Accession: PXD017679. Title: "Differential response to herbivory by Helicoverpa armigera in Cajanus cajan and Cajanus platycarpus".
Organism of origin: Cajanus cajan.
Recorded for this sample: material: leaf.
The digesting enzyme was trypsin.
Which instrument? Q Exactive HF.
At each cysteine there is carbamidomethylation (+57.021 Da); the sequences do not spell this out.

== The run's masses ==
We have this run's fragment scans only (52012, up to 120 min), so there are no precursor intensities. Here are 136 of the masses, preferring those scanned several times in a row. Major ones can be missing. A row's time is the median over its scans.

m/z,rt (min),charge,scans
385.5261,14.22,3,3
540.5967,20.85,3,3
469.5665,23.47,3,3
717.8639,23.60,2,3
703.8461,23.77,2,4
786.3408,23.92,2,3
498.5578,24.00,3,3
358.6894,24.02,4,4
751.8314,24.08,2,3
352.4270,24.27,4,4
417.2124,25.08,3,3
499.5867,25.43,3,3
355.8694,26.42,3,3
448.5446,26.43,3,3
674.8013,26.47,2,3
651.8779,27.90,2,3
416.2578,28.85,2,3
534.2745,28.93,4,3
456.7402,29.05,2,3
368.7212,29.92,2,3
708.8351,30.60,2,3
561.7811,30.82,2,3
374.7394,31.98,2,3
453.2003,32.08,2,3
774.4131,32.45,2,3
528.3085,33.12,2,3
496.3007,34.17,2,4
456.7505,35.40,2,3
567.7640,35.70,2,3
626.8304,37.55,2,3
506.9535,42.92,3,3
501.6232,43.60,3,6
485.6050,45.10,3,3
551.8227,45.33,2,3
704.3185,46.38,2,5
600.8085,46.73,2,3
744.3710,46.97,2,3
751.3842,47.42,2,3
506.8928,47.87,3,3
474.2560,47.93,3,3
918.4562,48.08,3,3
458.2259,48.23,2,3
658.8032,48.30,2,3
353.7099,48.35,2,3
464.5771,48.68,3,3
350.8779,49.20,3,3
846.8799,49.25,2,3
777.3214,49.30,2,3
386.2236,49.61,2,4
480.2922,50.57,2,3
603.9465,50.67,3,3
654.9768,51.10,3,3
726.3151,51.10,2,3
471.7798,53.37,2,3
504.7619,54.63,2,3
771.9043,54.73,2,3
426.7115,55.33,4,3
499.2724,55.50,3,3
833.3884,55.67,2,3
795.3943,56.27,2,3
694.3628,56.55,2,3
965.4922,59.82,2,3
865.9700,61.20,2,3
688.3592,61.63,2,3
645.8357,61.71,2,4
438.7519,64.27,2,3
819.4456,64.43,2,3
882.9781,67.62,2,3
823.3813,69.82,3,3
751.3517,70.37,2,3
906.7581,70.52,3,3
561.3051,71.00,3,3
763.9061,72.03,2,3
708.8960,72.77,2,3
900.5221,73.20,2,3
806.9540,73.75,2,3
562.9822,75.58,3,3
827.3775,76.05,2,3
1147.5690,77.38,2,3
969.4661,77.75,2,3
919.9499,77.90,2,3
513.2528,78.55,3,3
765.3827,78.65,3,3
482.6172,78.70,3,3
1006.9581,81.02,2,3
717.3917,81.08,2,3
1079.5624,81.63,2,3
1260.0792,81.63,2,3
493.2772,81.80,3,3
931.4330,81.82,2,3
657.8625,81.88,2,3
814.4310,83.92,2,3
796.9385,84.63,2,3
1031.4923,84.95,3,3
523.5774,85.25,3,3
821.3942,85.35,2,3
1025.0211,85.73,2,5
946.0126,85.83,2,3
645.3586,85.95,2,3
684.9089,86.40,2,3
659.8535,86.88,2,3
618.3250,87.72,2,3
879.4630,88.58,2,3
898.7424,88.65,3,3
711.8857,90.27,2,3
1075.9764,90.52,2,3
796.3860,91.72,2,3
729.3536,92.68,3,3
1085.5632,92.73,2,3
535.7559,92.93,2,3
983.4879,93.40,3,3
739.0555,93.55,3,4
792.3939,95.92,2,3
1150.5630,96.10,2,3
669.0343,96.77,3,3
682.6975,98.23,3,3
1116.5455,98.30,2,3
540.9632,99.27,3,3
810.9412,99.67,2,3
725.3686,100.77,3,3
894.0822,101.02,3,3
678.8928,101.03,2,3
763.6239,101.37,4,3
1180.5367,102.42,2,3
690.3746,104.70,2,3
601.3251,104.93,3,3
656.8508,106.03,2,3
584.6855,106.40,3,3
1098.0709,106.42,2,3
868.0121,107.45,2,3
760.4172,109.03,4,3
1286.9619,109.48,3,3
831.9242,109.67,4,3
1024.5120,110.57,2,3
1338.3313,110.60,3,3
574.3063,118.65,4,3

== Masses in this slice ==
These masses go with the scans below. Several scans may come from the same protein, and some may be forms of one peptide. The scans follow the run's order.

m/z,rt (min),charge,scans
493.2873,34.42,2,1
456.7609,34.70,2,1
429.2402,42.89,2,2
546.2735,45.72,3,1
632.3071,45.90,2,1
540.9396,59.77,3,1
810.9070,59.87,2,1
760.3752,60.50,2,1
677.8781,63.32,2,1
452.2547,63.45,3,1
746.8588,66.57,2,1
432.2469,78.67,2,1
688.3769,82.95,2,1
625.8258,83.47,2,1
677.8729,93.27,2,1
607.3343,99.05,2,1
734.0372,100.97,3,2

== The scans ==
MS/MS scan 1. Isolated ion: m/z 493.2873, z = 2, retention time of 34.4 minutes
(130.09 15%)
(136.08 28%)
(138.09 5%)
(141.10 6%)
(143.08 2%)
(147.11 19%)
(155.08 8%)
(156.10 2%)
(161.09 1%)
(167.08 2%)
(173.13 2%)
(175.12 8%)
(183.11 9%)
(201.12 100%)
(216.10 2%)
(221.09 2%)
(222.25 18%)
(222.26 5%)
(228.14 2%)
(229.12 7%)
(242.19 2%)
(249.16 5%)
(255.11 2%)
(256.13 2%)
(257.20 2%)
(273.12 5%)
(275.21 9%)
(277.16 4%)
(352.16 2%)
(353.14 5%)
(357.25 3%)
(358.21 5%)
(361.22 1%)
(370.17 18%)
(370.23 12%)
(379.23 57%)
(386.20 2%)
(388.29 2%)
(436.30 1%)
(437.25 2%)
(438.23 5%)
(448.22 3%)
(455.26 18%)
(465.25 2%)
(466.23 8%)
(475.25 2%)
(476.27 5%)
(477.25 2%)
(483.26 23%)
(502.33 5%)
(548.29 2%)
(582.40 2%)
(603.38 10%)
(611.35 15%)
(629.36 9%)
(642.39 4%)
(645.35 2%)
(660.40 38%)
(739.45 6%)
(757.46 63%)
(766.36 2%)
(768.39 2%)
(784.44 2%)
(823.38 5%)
Top candidate: DLPGTNIKK [99%]
Assignments: y1-NH3 at 130.09, y1 at 147.11, internal-PG at 155.08, a2 at 201.12, internal-TN at 216.10, internal-NI at 228.14, b2 at 229.12, internal-IK at 242.19, internal-GTN-H2O at 255.11, internal-PGT at 256.13, y2-H2O at 257.20, internal-GTN at 273.12, y2 at 275.21, internal-PGTN at 370.17, y7-H2O^2+ at 370.23, y7^2+ at 379.23, internal-GTNI at 386.20, y3 at 388.29, b5-H2O at 466.23, internal-PGTNI at 483.26, y4 at 502.33, y5 at 603.38, internal-PGTNIK at 611.35, y6-H2O at 642.39, y6 at 660.40, y7-H2O at 739.45, y7 at 757.46

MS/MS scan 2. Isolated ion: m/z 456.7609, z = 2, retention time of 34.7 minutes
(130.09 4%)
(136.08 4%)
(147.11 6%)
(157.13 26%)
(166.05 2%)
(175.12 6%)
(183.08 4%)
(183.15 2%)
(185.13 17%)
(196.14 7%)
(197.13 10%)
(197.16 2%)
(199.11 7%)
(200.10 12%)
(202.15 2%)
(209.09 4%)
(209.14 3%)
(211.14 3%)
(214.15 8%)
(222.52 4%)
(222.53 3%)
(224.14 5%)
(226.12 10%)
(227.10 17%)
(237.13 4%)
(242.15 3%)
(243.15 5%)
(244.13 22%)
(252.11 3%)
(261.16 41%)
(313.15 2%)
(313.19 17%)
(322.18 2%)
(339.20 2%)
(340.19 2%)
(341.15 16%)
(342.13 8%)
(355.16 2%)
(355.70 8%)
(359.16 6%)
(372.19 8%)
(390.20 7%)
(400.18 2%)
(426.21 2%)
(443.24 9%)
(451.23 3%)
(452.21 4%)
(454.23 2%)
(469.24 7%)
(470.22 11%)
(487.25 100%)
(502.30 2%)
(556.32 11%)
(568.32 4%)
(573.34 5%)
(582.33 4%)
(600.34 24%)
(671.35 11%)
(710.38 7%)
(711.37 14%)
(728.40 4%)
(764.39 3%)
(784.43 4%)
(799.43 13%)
Top candidate: LAQLPENK [99%]
Assignments: y1-NH3 at 130.09, y1 at 147.11, a2 at 157.13, internal-LP-CO at 183.15, b2 at 185.13, internal-PE-CO at 199.11, internal-AQ at 200.10, internal-PE-H2O at 209.09, internal-LP at 211.14, internal-QL-CO at 214.15, internal-PE at 227.10, internal-QL at 242.15, y2-H2O at 243.15, y4^2+ at 244.13, y2 at 261.16, b3 at 313.19, internal-LPE-H2O at 322.18, internal-QLP at 339.20, internal-LPE at 340.19, internal-PEN at 341.15, y6-H2O^2+ at 355.70, y3-H2O at 372.19, y3 at 390.20, internal-LPEN at 454.23, y4-H2O at 469.24, y4-NH3 at 470.22, y4 at 487.25, y5-H2O at 582.33, y5 at 600.34, y6-H2O at 710.38, y6-NH3 at 711.37, y6 at 728.40, y7 at 799.43

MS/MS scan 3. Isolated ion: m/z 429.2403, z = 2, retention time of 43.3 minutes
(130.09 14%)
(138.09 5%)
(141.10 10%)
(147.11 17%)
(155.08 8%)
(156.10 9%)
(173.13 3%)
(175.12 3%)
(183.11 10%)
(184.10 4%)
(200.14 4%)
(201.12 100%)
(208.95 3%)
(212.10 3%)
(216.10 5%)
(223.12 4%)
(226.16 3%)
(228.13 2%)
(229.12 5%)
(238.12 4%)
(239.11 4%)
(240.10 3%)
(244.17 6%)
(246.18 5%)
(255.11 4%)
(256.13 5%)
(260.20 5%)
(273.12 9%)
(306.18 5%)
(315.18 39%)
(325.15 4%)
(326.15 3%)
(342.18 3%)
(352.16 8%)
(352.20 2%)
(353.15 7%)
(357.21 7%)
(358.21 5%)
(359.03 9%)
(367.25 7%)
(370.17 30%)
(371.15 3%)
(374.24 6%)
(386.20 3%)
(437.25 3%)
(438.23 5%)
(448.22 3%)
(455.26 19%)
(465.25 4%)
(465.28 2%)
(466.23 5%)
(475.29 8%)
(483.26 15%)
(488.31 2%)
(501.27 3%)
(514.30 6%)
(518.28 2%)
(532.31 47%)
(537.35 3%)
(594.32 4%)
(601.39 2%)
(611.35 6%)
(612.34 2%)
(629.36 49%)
Against scan 1, the neutral mass is about 128.09 Da lighter. The peaks in common include that scan's b2 and y1. Moved by the same mass: scan 1's y3 to 260.20 (y2 here), y4 to 374.24 (y3 here), y5 to 475.29 (y4 here), y6 to 532.31 (y5 here), y7 to 629.36 (y6 here).
Top candidate: DLPGTNIK [99%]
Assignments: y1-NH3 at 130.09, y1 at 147.11, internal-PG at 155.08, internal-NI-CO at 200.14, a2 at 201.12, internal-TN at 216.10, internal-NI at 228.13, b2 at 229.12, internal-PGT-H2O at 238.12, internal-GTN-H2O at 255.11, internal-PGT at 256.13, y2 at 260.20, internal-GTN at 273.12, y6-H2O^2+ at 306.18, y6^2+ at 315.18, y3-NH3 at 357.21, internal-PGTN at 370.17, y3 at 374.24, internal-GTNI at 386.20, b5-H2O at 466.23, y4 at 475.29, internal-PGTNI at 483.26, y5-H2O at 514.30, y5 at 532.31, y6-H2O at 611.35, y6-NH3 at 612.34, y6 at 629.36

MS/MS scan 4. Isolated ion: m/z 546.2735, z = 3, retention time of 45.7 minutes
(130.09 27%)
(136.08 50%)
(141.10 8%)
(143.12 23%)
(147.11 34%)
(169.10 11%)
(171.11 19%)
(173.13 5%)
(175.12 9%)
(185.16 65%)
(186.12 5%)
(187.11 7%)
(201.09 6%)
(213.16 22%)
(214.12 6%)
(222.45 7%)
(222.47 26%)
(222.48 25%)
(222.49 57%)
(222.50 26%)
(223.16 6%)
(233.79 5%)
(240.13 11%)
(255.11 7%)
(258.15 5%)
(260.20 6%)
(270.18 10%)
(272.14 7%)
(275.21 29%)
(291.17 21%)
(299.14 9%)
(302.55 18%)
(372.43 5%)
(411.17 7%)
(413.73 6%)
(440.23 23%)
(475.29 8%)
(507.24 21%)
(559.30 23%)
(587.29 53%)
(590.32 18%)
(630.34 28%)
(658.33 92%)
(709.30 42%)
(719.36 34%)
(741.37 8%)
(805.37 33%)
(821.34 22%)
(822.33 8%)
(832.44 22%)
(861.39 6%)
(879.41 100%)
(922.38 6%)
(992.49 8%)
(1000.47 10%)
Top candidate: DRPAFAM(ox)IEDAEKK [99%]
Assignments: y1-NH3 at 130.09, y1 at 147.11, b2-NH3 at 255.11, b2 at 272.14, y2 at 275.21, b4 at 440.23, y4 at 475.29, a5 at 559.30, b5 at 587.29, y5 at 590.32, a6 at 630.34, b6 at 658.33, y6 at 719.36, b7-CH4SO at 741.37, b7 at 805.37, y7 at 832.44

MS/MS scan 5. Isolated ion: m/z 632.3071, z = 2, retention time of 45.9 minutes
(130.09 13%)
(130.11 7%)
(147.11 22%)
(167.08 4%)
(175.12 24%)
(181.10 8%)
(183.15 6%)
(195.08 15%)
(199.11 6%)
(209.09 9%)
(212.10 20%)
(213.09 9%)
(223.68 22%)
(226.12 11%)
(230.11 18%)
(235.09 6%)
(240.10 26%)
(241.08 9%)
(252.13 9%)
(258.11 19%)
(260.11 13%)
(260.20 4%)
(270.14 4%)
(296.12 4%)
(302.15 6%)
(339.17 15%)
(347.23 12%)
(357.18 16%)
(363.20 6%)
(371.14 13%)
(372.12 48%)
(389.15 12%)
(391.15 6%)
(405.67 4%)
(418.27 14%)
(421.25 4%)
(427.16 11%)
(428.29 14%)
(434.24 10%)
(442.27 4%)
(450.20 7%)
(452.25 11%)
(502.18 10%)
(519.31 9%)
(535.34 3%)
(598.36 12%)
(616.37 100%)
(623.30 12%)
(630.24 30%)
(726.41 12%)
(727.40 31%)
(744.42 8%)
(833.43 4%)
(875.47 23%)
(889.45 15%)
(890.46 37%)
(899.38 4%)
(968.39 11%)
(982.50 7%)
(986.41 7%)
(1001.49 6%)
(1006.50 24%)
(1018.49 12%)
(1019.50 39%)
Top candidate: QEMMQPTASIK [99%]
Assignments: y1-NH3 at 130.09, y1 at 147.11, internal-PT-H2O at 181.10, internal-PT at 199.11, internal-QP at 226.12, a2 at 230.11, b2-H2O at 240.10, b2-NH3 at 241.08, internal-PTA-H2O at 252.13, b2 at 258.11, internal-MQ at 260.11, y2 at 260.20, internal-PTA at 270.14, y3 at 347.23, internal-PTAS at 357.18, b3-H2O at 371.14, b3-NH3 at 372.12, b3 at 389.15, internal-MMQ at 391.15, y4 at 418.27, b4-H2O at 502.18, y5 at 519.31, y6-H2O at 598.36, y6 at 616.37, parent-H2O^2+ at 623.30, b5-H2O at 630.24, y7-H2O at 726.41, y7-NH3 at 727.40, y7 at 744.42, y8 at 875.47, b8-H2O at 899.38, b9-H2O at 986.41, y9 at 1006.50

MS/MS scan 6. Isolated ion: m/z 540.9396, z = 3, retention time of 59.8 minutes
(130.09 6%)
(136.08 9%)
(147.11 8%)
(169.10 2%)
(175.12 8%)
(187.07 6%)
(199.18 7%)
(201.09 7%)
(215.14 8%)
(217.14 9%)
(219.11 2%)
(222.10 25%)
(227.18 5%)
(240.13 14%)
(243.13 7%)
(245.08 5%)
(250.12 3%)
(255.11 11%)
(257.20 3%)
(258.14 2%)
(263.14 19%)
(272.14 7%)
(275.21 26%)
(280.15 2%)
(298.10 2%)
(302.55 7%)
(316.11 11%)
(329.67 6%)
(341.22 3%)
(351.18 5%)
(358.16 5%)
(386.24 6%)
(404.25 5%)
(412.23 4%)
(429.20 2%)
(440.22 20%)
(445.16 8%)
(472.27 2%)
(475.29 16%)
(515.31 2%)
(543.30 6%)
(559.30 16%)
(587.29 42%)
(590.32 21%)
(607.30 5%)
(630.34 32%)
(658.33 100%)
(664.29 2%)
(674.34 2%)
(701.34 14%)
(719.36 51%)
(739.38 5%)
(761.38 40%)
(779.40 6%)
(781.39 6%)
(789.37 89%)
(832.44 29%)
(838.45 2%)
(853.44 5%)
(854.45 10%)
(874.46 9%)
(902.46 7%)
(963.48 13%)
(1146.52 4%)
Relative to scan 4, this peptide measures about 16.00 Da lighter. The peaks in common include scan 4's b5, b6, y1, y2, y4, y5, y6 and y7. Moved by the same mass: scan 4's b7 to 789.37.
Top candidate: DRPAFAMIEDAEKK [99%]
Assignments: y1-NH3 at 130.09, y1 at 147.11, internal-PA at 169.10, internal-DA at 187.07, internal-AE at 201.09, internal-IE-CO at 215.14, internal-AF at 219.11, internal-EK-H2O at 240.13, internal-IE at 243.13, internal-ED at 245.08, b2-NH3 at 255.11, y2-H2O at 257.20, internal-EK at 258.14, b2 at 272.14, y2 at 275.21, internal-EDA-H2O at 298.10, internal-EDA at 316.11, b6^2+ at 329.67, b3-H2O at 351.18, internal-IED at 358.16, y3-H2O at 386.24, y3 at 404.25, a4 at 412.23, internal-IEDA at 429.20, b4 at 440.22, internal-EDAE at 445.16, internal-RPAF at 472.27, y4 at 475.29, a5 at 559.30, b5 at 587.29, y5 at 590.32, a6 at 630.34, b6 at 658.33, y6-H2O at 701.34, y6 at 719.36, a7 at 761.38, b7 at 789.37, y7 at 832.44, a8 at 874.46, b8 at 902.46, y8 at 963.48, b10 at 1146.52

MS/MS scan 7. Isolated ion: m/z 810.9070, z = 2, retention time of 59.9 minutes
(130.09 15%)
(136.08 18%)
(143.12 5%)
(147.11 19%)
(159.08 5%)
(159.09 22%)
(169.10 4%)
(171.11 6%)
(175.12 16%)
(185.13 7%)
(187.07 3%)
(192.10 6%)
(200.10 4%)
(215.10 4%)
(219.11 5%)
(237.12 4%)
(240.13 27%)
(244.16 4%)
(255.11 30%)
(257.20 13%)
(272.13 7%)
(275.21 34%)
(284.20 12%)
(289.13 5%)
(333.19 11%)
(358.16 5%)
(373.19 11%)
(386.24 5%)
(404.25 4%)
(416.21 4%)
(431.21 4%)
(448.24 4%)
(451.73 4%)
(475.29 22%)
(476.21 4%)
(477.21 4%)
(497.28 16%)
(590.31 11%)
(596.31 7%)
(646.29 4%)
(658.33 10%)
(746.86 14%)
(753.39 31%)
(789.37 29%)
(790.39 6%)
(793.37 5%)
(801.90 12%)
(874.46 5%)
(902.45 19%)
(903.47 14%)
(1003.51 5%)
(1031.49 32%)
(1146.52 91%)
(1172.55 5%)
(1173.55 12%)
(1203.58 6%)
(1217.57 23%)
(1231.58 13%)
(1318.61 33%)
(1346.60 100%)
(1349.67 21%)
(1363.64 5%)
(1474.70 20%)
Same neutral mass as scan 6, at another charge and at about the same time. Shared peaks include that scan's b7, b8, b10, y1, y2, y3, y4 and y5.
Top candidate: DRPAFAMIEDAEKK [99%]
Assignments: y1-NH3 at 130.09, y1 at 147.11, internal-DA-CO at 159.08, internal-PA at 169.10, internal-DA at 187.07, internal-AF at 219.11, b2-NH3 at 255.11, y2-H2O at 257.20, b2 at 272.13, y2 at 275.21, internal-IED at 358.16, y3-H2O at 386.24, y3 at 404.25, b8^2+ at 451.73, y4 at 475.29, y5 at 590.31, b6 at 658.33, y13^2+ at 753.39, b7 at 789.37, parent-H2O^2+ at 801.90, a8 at 874.46, b8 at 902.45, a9 at 1003.51, b9 at 1031.49, b10 at 1146.52, b11 at 1217.57, a12 at 1318.61, b12 at 1346.60, y12 at 1349.67, b13 at 1474.70

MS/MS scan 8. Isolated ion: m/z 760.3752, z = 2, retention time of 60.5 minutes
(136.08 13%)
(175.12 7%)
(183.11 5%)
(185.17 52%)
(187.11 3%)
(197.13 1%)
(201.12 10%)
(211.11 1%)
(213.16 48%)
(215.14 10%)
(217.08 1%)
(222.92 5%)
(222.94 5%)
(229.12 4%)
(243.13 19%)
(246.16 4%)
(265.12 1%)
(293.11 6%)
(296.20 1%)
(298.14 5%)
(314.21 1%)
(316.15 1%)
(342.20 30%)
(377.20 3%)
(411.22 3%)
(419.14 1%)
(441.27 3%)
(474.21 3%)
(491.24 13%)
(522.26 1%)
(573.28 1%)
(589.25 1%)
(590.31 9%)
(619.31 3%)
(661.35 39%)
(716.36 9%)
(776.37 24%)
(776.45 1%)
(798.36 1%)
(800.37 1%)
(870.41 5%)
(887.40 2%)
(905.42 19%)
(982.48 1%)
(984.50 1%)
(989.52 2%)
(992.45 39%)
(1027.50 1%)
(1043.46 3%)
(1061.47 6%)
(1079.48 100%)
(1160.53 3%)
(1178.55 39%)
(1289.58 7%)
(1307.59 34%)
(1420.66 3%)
Top candidate: VLEVSSEDAVNMAR [99%]
Assignments: y1 at 175.12, a2 at 185.17, internal-VS at 187.11, internal-EV-CO at 201.12, internal-EV-H2O at 211.11, b2 at 213.16, internal-LE-CO at 215.14, internal-SE at 217.08, internal-EV at 229.12, internal-LE at 243.13, y2 at 246.16, internal-EVS-H2O at 298.14, a3 at 314.21, internal-EVS at 316.15, b3 at 342.20, y3 at 377.20, internal-SSED at 419.14, b4 at 441.27, y4-NH3 at 474.21, y4 at 491.24, y5-NH3 at 573.28, y5 at 590.31, y6 at 661.35, y7 at 776.37, y8-H2O at 887.40, y8 at 905.42, y9 at 992.45, y10-H2O at 1061.47, y10 at 1079.48, y11-H2O at 1160.53, y11 at 1178.55, y12-H2O at 1289.58, y12 at 1307.59, y13 at 1420.66

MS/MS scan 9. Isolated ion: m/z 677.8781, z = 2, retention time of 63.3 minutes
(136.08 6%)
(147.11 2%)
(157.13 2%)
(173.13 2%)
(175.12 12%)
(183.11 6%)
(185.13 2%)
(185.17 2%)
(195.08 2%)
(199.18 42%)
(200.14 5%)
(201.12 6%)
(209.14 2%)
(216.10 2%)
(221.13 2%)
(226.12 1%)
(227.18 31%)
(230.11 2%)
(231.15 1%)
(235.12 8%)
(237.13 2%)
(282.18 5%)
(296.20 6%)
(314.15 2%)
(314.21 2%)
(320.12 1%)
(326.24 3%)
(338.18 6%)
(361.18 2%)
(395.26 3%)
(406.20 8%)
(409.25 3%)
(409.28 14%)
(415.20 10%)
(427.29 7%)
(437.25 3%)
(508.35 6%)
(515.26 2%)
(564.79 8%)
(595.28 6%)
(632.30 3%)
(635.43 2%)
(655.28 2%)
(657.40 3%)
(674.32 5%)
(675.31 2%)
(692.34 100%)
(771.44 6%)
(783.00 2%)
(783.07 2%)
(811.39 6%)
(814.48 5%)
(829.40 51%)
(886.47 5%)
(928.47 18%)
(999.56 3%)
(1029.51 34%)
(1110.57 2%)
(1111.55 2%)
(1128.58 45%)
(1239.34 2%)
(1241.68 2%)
Top candidate: LIVTVHPSFGER [99%]
Assignments: internal-VT-CO at 173.13, y1 at 175.12, internal-VT-H2O at 183.11, a2 at 199.18, internal-VT at 201.12, internal-VH-CO at 209.14, b2 at 227.18, internal-HP at 235.12, internal-VH at 237.13, internal-IVT-H2O at 296.20, internal-IVT at 314.21, b3 at 326.24, internal-TVH at 338.18, y3 at 361.18, y7-H2O^2+ at 406.20, b4-H2O at 409.28, y7^2+ at 415.20, b4 at 427.29, internal-VTVH at 437.25, b5-H2O at 508.35, y9^2+ at 515.26, y10^2+ at 564.79, y5 at 595.28, y6-H2O at 674.32, y6-NH3 at 675.31, y6 at 692.34, y7-H2O at 811.39, y7 at 829.40, y8 at 928.47, y9 at 1029.51, y10-H2O at 1110.57, y10-NH3 at 1111.55, y10 at 1128.58

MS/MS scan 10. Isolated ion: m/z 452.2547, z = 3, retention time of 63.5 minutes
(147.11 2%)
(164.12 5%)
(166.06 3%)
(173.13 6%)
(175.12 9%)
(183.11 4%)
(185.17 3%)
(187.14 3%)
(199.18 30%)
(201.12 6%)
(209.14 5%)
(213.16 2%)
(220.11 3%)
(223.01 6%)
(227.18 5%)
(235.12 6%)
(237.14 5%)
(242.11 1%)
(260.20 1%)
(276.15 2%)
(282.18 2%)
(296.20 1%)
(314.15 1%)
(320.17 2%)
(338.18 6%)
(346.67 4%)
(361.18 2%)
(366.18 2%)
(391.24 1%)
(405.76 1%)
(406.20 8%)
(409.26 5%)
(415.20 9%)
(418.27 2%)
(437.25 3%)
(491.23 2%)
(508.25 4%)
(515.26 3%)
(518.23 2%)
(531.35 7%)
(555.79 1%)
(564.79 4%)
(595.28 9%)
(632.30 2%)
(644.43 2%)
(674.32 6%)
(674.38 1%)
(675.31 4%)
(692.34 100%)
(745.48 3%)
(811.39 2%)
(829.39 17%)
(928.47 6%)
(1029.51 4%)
The same neutral mass as scan 9, in a different charge state and at about the same time. Shared peaks include scan 9's y5, y6, y7, y7^2+, y8, y9, y9^2+ and y10^2+.
Top candidate: LIVTVHPSFGER [99%]
Assignments: internal-VT-CO at 173.13, y1 at 175.12, internal-VT-H2O at 183.11, internal-IV-CO at 185.17, a2 at 199.18, internal-VT at 201.12, internal-VH-CO at 209.14, internal-IV at 213.16, b2 at 227.18, internal-HP at 235.12, internal-VH at 237.14, internal-TVH-H2O at 320.17, internal-TVH at 338.18, y6^2+ at 346.67, y3 at 361.18, y7-H2O^2+ at 406.20, y7^2+ at 415.20, internal-VTVH at 437.25, y4-NH3 at 491.23, y4 at 508.25, y9^2+ at 515.26, internal-PSFGE at 518.23, y10-H2O^2+ at 555.79, y10^2+ at 564.79, y5 at 595.28, y6-H2O at 674.32, y6-NH3 at 675.31, y6 at 692.34, y7-H2O at 811.39, y7 at 829.39, y8 at 928.47, y9 at 1029.51

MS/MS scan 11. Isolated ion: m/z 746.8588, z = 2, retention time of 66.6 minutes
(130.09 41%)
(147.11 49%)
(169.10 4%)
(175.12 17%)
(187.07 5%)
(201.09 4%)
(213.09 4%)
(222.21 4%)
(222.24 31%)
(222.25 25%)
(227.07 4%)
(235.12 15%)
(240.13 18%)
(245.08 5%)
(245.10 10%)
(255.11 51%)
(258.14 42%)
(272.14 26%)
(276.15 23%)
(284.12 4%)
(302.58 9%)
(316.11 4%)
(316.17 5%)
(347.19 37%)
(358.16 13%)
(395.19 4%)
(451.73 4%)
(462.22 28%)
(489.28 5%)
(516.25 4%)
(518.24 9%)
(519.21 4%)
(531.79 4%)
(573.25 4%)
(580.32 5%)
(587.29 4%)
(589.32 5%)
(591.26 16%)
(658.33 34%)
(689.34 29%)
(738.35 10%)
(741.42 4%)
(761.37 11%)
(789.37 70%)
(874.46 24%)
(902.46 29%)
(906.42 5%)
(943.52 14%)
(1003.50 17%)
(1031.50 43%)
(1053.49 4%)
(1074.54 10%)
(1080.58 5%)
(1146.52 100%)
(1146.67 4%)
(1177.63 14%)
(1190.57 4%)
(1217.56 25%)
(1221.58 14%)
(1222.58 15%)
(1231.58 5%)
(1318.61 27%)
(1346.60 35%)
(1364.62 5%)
Compared with scan 6, the neutral mass is about 128.09 Da lighter. Recurring here: scan 6's b2, b5, b6, b7, b8, b10 and y1. Moved by the same mass: that scan's y3 to 276.15 (y2 here), y4 to 347.19 (y3 here), y5 to 462.22 (y4 here), y6 to 591.26 (y5 here).
Top candidate: DRPAFAMIEDAEK [99%]
Assignments: y1-NH3 at 130.09, y1 at 147.11, internal-PA at 169.10, internal-DA at 187.07, internal-AE at 201.09, internal-ED-H2O at 227.07, internal-ED at 245.08, b2-NH3 at 255.11, y2-H2O at 258.14, b2 at 272.14, y2 at 276.15, internal-EDA at 316.11, internal-PAF at 316.17, y3 at 347.19, internal-IED at 358.16, b7^2+ at 395.19, b8^2+ at 451.73, y4 at 462.22, b9^2+ at 516.25, y9-H2O^2+ at 518.24, y5-H2O at 573.25, b5 at 587.29, y5 at 591.26, b6 at 658.33, y12^2+ at 689.34, parent-NH3^2+ at 738.35, a7 at 761.37, b7 at 789.37, a8 at 874.46, b8 at 902.46, y8 at 906.42, a9 at 1003.50, b9 at 1031.50, y9 at 1053.49, b10 at 1146.52, b11 at 1217.56, y11 at 1221.58, y11 isotope at 1222.58, a12 at 1318.61, b12 at 1346.60

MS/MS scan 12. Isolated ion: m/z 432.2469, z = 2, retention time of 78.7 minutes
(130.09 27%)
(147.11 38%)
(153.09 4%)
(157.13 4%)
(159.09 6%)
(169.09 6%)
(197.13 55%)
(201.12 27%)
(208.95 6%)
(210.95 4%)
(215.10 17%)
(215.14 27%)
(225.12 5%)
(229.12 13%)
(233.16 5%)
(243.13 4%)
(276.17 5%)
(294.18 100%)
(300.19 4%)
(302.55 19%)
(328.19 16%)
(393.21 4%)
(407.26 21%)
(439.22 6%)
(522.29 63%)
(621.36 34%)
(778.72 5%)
Top candidate: EIVDLFK [65%] or ELVDIFK [30%]
The sequence fits with Ile and with Leu.
Assignments for the first candidate: y1-NH3 at 130.09, y1 at 147.11, internal-DL-CO at 201.12, internal-VD at 215.10, a2 at 215.14, b2-H2O at 225.12, internal-DL at 229.12, b2 at 243.13, y2-H2O at 276.17, y2 at 294.18, internal-IVD at 328.19, y3 at 407.26, b4-H2O at 439.22, y4 at 522.29, y5 at 621.36

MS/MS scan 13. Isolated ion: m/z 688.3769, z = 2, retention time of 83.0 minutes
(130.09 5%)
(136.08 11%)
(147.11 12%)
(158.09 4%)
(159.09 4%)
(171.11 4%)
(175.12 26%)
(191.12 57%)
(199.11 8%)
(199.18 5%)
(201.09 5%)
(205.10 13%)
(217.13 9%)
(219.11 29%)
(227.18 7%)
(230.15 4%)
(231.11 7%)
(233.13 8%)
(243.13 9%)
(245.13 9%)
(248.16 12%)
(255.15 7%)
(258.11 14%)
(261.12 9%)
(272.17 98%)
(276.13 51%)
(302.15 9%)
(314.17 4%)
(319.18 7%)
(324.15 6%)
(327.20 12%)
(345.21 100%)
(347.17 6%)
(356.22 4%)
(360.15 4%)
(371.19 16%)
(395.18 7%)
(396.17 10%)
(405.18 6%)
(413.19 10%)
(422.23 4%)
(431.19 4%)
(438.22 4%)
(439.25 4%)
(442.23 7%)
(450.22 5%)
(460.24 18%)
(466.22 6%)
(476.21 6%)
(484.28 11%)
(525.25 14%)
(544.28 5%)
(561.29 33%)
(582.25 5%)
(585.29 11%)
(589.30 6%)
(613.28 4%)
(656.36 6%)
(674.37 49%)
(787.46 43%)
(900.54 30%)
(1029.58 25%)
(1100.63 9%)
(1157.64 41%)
Top candidate: AFGAELILTDPTK [99%]
Assignments: y1-NH3 at 130.09, y1 at 147.11, internal-PT-CO at 171.11, a2 at 191.12, internal-PT at 199.11, internal-LI-CO at 199.18, internal-AE at 201.09, internal-FG at 205.10, b2 at 219.11, internal-LI at 227.18, y2-H2O at 230.15, internal-EL at 243.13, y2 at 248.16, internal-GAE at 258.11, b3 at 276.13, internal-AEL at 314.17, a4 at 319.18, y3-H2O at 327.20, y3 at 345.21, b4 at 347.17, internal-ELI at 356.22, internal-GAEL at 371.19, internal-FGAE at 405.18, y4-H2O at 442.23, y4 at 460.24, b5 at 476.21, y5 at 561.29, b6 at 589.30, y6-H2O at 656.36, y6 at 674.37, y7 at 787.46, y8 at 900.54, y9 at 1029.58, y10 at 1100.63, y11 at 1157.64

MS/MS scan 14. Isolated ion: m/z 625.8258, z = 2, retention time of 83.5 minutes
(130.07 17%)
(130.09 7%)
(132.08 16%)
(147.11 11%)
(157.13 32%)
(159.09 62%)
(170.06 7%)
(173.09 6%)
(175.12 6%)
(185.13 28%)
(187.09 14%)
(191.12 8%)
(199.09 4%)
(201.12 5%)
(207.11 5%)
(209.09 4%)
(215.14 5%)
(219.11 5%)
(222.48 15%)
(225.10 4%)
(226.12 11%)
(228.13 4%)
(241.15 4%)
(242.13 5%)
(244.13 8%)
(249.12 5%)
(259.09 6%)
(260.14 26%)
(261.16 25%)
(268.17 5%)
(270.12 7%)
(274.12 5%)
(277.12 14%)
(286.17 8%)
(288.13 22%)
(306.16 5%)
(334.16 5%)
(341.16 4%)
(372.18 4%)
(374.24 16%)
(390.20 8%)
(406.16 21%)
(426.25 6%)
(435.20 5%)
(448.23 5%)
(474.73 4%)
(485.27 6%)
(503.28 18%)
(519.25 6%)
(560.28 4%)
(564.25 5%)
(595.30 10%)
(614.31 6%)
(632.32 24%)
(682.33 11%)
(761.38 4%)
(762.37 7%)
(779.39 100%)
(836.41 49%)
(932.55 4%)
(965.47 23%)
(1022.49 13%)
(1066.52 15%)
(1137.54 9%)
Top candidate: LATWFEELNK [99%]
Assignments: y1-NH3 at 130.09, y1 at 147.11, a2 at 157.13, imm. W at 159.09, internal-AT at 173.09, b2 at 185.13, internal-LN at 228.13, y2-NH3 at 244.13, internal-FE-CO at 249.12, internal-EE at 259.09, internal-TW-CO at 260.14, y2 at 261.16, b3-H2O at 268.17, internal-TW-H2O at 270.12, internal-FE at 277.12, b3 at 286.17, internal-TW at 288.13, internal-WF-CO at 306.16, internal-WF at 334.16, internal-EEL at 372.18, y3 at 374.24, y6^2+ at 390.20, internal-FEE at 406.16, internal-TWF at 435.20, y7-NH3^2+ at 474.73, y4-H2O at 485.27, y4 at 503.28, internal-FEEL at 519.25, y9-H2O^2+ at 560.28, internal-TWFE at 564.25, y5-H2O at 614.31, y5 at 632.32, y6-H2O at 761.38, y6-NH3 at 762.37, y6 at 779.39, y7 at 965.47, y8 at 1066.52

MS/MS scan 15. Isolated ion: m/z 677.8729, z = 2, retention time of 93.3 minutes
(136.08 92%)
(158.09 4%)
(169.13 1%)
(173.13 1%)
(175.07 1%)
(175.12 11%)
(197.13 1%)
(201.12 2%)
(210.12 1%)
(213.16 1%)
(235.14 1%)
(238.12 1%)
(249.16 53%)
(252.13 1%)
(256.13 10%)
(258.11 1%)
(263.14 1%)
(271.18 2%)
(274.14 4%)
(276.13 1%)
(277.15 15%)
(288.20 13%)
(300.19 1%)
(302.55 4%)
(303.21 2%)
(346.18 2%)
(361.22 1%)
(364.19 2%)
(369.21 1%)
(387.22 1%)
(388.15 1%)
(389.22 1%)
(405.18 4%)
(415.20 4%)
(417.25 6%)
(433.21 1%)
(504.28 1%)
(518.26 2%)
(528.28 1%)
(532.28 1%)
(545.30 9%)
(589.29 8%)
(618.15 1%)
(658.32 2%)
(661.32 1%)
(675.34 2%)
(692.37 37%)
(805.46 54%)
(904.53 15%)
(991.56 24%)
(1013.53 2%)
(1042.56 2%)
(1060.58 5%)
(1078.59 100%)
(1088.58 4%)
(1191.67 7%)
Top candidate: YLSSVLFQELR [99%]
Assignments: imm. Y at 136.08, y1-NH3 at 158.09, internal-LS-CO at 173.13, internal-SS at 175.07, y1 at 175.12, internal-LS at 201.12, internal-VL at 213.16, a2 at 249.16, internal-SSV-H2O at 256.13, internal-QE at 258.11, y2-NH3 at 271.18, internal-SSV at 274.14, internal-FQ at 276.13, b2 at 277.15, y2 at 288.20, internal-SVL at 300.19, b3-H2O at 346.18, b3 at 364.19, internal-LSSV at 387.22, internal-LFQ at 389.22, internal-FQE at 405.18, y3 at 417.25, b4-H2O at 433.21, internal-LFQE at 518.26, y4-NH3 at 528.28, b5-H2O at 532.28, y4 at 545.30, y5-NH3 at 675.34, y5 at 692.37, y6 at 805.46, y7 at 904.53, y8 at 991.56, y9-H2O at 1060.58, y9 at 1078.59, y10 at 1191.67

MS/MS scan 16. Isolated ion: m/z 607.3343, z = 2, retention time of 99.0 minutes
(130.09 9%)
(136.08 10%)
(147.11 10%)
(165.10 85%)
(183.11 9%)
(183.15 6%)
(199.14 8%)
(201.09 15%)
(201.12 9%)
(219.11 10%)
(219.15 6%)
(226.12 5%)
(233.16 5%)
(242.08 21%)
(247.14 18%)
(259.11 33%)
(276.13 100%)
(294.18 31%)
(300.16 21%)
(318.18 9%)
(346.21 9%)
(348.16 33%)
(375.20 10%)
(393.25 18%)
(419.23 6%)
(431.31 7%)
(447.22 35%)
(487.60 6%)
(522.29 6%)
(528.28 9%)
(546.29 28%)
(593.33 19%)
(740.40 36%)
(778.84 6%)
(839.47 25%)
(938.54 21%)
Top candidate: FQVVFAEVFK [99%]
Assignments: y1-NH3 at 130.09, y1 at 147.11, internal-VV at 199.14, internal-AE at 201.09, internal-FA at 219.11, internal-VF-CO at 219.15, internal-VF at 247.14, b2-NH3 at 259.11, b2 at 276.13, y2 at 294.18, internal-AEV at 300.16, internal-VFA at 318.18, internal-VVF at 346.21, internal-FAE at 348.16, b3 at 375.20, y3 at 393.25, internal-VFAE at 447.22, y4 at 522.29, y5 at 593.33, y6 at 740.40, y7 at 839.47, y8 at 938.54

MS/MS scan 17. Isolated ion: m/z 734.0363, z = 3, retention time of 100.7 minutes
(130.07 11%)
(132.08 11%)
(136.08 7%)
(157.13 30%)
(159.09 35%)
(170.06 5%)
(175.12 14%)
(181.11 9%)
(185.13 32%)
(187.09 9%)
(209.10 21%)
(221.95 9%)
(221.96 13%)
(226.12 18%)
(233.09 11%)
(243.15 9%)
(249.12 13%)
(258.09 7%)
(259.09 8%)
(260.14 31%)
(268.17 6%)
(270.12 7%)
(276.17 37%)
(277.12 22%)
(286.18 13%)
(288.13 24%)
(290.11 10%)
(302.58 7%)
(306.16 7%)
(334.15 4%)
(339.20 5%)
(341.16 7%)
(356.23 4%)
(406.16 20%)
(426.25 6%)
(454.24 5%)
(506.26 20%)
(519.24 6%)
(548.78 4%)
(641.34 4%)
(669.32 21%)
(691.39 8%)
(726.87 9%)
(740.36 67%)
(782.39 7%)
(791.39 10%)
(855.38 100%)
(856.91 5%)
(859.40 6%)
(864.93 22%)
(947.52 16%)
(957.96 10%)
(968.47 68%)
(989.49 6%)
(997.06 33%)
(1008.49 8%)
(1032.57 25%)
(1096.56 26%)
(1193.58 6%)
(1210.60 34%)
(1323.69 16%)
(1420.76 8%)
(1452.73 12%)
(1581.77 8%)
Against scan 14, this peptide measures about 949.45 Da heavier. Recurring here: scan 14's b2 and b3. Moved by the same mass: scan 14's y1 to 1096.56 (y9 here), y2 to 1210.60 (y10 here), y3 to 1323.69 (y11 here), y4 to 1452.73 (y12 here), y5 to 1581.77 (y13 here).
Top candidate: LATWFEELNKIDAYTETR [99%]
Assignments: imm. Y at 136.08, a2 at 157.13, imm. W at 159.09, y1 at 175.12, b2 at 185.13, internal-NK at 243.15, internal-FE-CO at 249.12, internal-EE at 259.09, internal-TW-CO at 260.14, b3-H2O at 268.17, internal-TW-H2O at 270.12, y2 at 276.17, internal-FE at 277.12, b3 at 286.18, internal-TW at 288.13, internal-WF-CO at 306.16, internal-WF at 334.15, internal-LNK at 356.23, internal-FEE at 406.16, b4-H2O at 454.24, y4 at 506.26, internal-FEEL at 519.24, y9^2+ at 548.78, y5 at 669.32, y12^2+ at 726.87, y6 at 740.36, y13-H2O^2+ at 782.39, y13^2+ at 791.39, y7 at 855.38, b7-H2O at 859.40, y14^2+ at 864.93, y15^2+ at 957.96, y8 at 968.47, y16^2+ at 1008.49, y9 at 1096.56, y10-NH3 at 1193.58, y10 at 1210.60, y11 at 1323.69, y12 at 1452.73, y13 at 1581.77

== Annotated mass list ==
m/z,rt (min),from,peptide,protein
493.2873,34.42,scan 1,DLPGTNIKK,Cysteine synthase (A0A151TB03)
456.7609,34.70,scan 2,LAQLPENK,Cysteine synthase (A0A151TB03)
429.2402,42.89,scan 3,DLPGTNIK,Cysteine synthase (A0A151TB03)
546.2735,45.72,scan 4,DRPAFAM(ox)IEDAEKK,Cysteine synthase (A0A151TB03)
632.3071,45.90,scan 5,QEMMQPTASIK,Cysteine synthase (A0A151TB03)
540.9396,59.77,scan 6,DRPAFAMIEDAEKK,Cysteine synthase (A0A151TB03)
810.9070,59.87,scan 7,DRPAFAMIEDAEKK,Cysteine synthase (A0A151TB03)
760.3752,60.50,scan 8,VLEVSSEDAVNMAR,Cysteine synthase (A0A151TB03)
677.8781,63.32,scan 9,LIVTVHPSFGER,Cysteine synthase (A0A151TB03)
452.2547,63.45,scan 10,LIVTVHPSFGER,Cysteine synthase (A0A151TB03)
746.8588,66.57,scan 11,DRPAFAMIEDAEK,Cysteine synthase (A0A151TB03)
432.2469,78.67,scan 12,EIVDLFK (I or L uncertain),glutathione transferase (A0A151R558)
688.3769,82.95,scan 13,AFGAELILTDPTK,Cysteine synthase (A0A151TB03)
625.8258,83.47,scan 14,LATWFEELNK,glutathione transferase (A0A151R558)
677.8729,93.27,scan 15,YLSSVLFQELR,Cysteine synthase (A0A151TB03)
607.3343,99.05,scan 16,FQVVFAEVFK,glutathione transferase (A0A151R558)
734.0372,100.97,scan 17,LATWFEELNKIDAYTETR,glutathione transferase (A0A151R558)

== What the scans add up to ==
- Scans 1, 2, 3, 4, 5, 6, 7, 8, 9, 10, 11, 13 and 15: 10 peptides of Cysteine synthase (KK1_018812, A0A151TB03). These scans cover residues 26-34, 63-87, 138-150, 270-283, 307-314 and 317-339 of its 351 residues.
- Scans 12, 14, 16 and 17: 4 peptides of glutathione transferase (KK1_041114, A0A151R558). These scans cover residues 210-219, 229-246 and 251-257 of its 264 residues.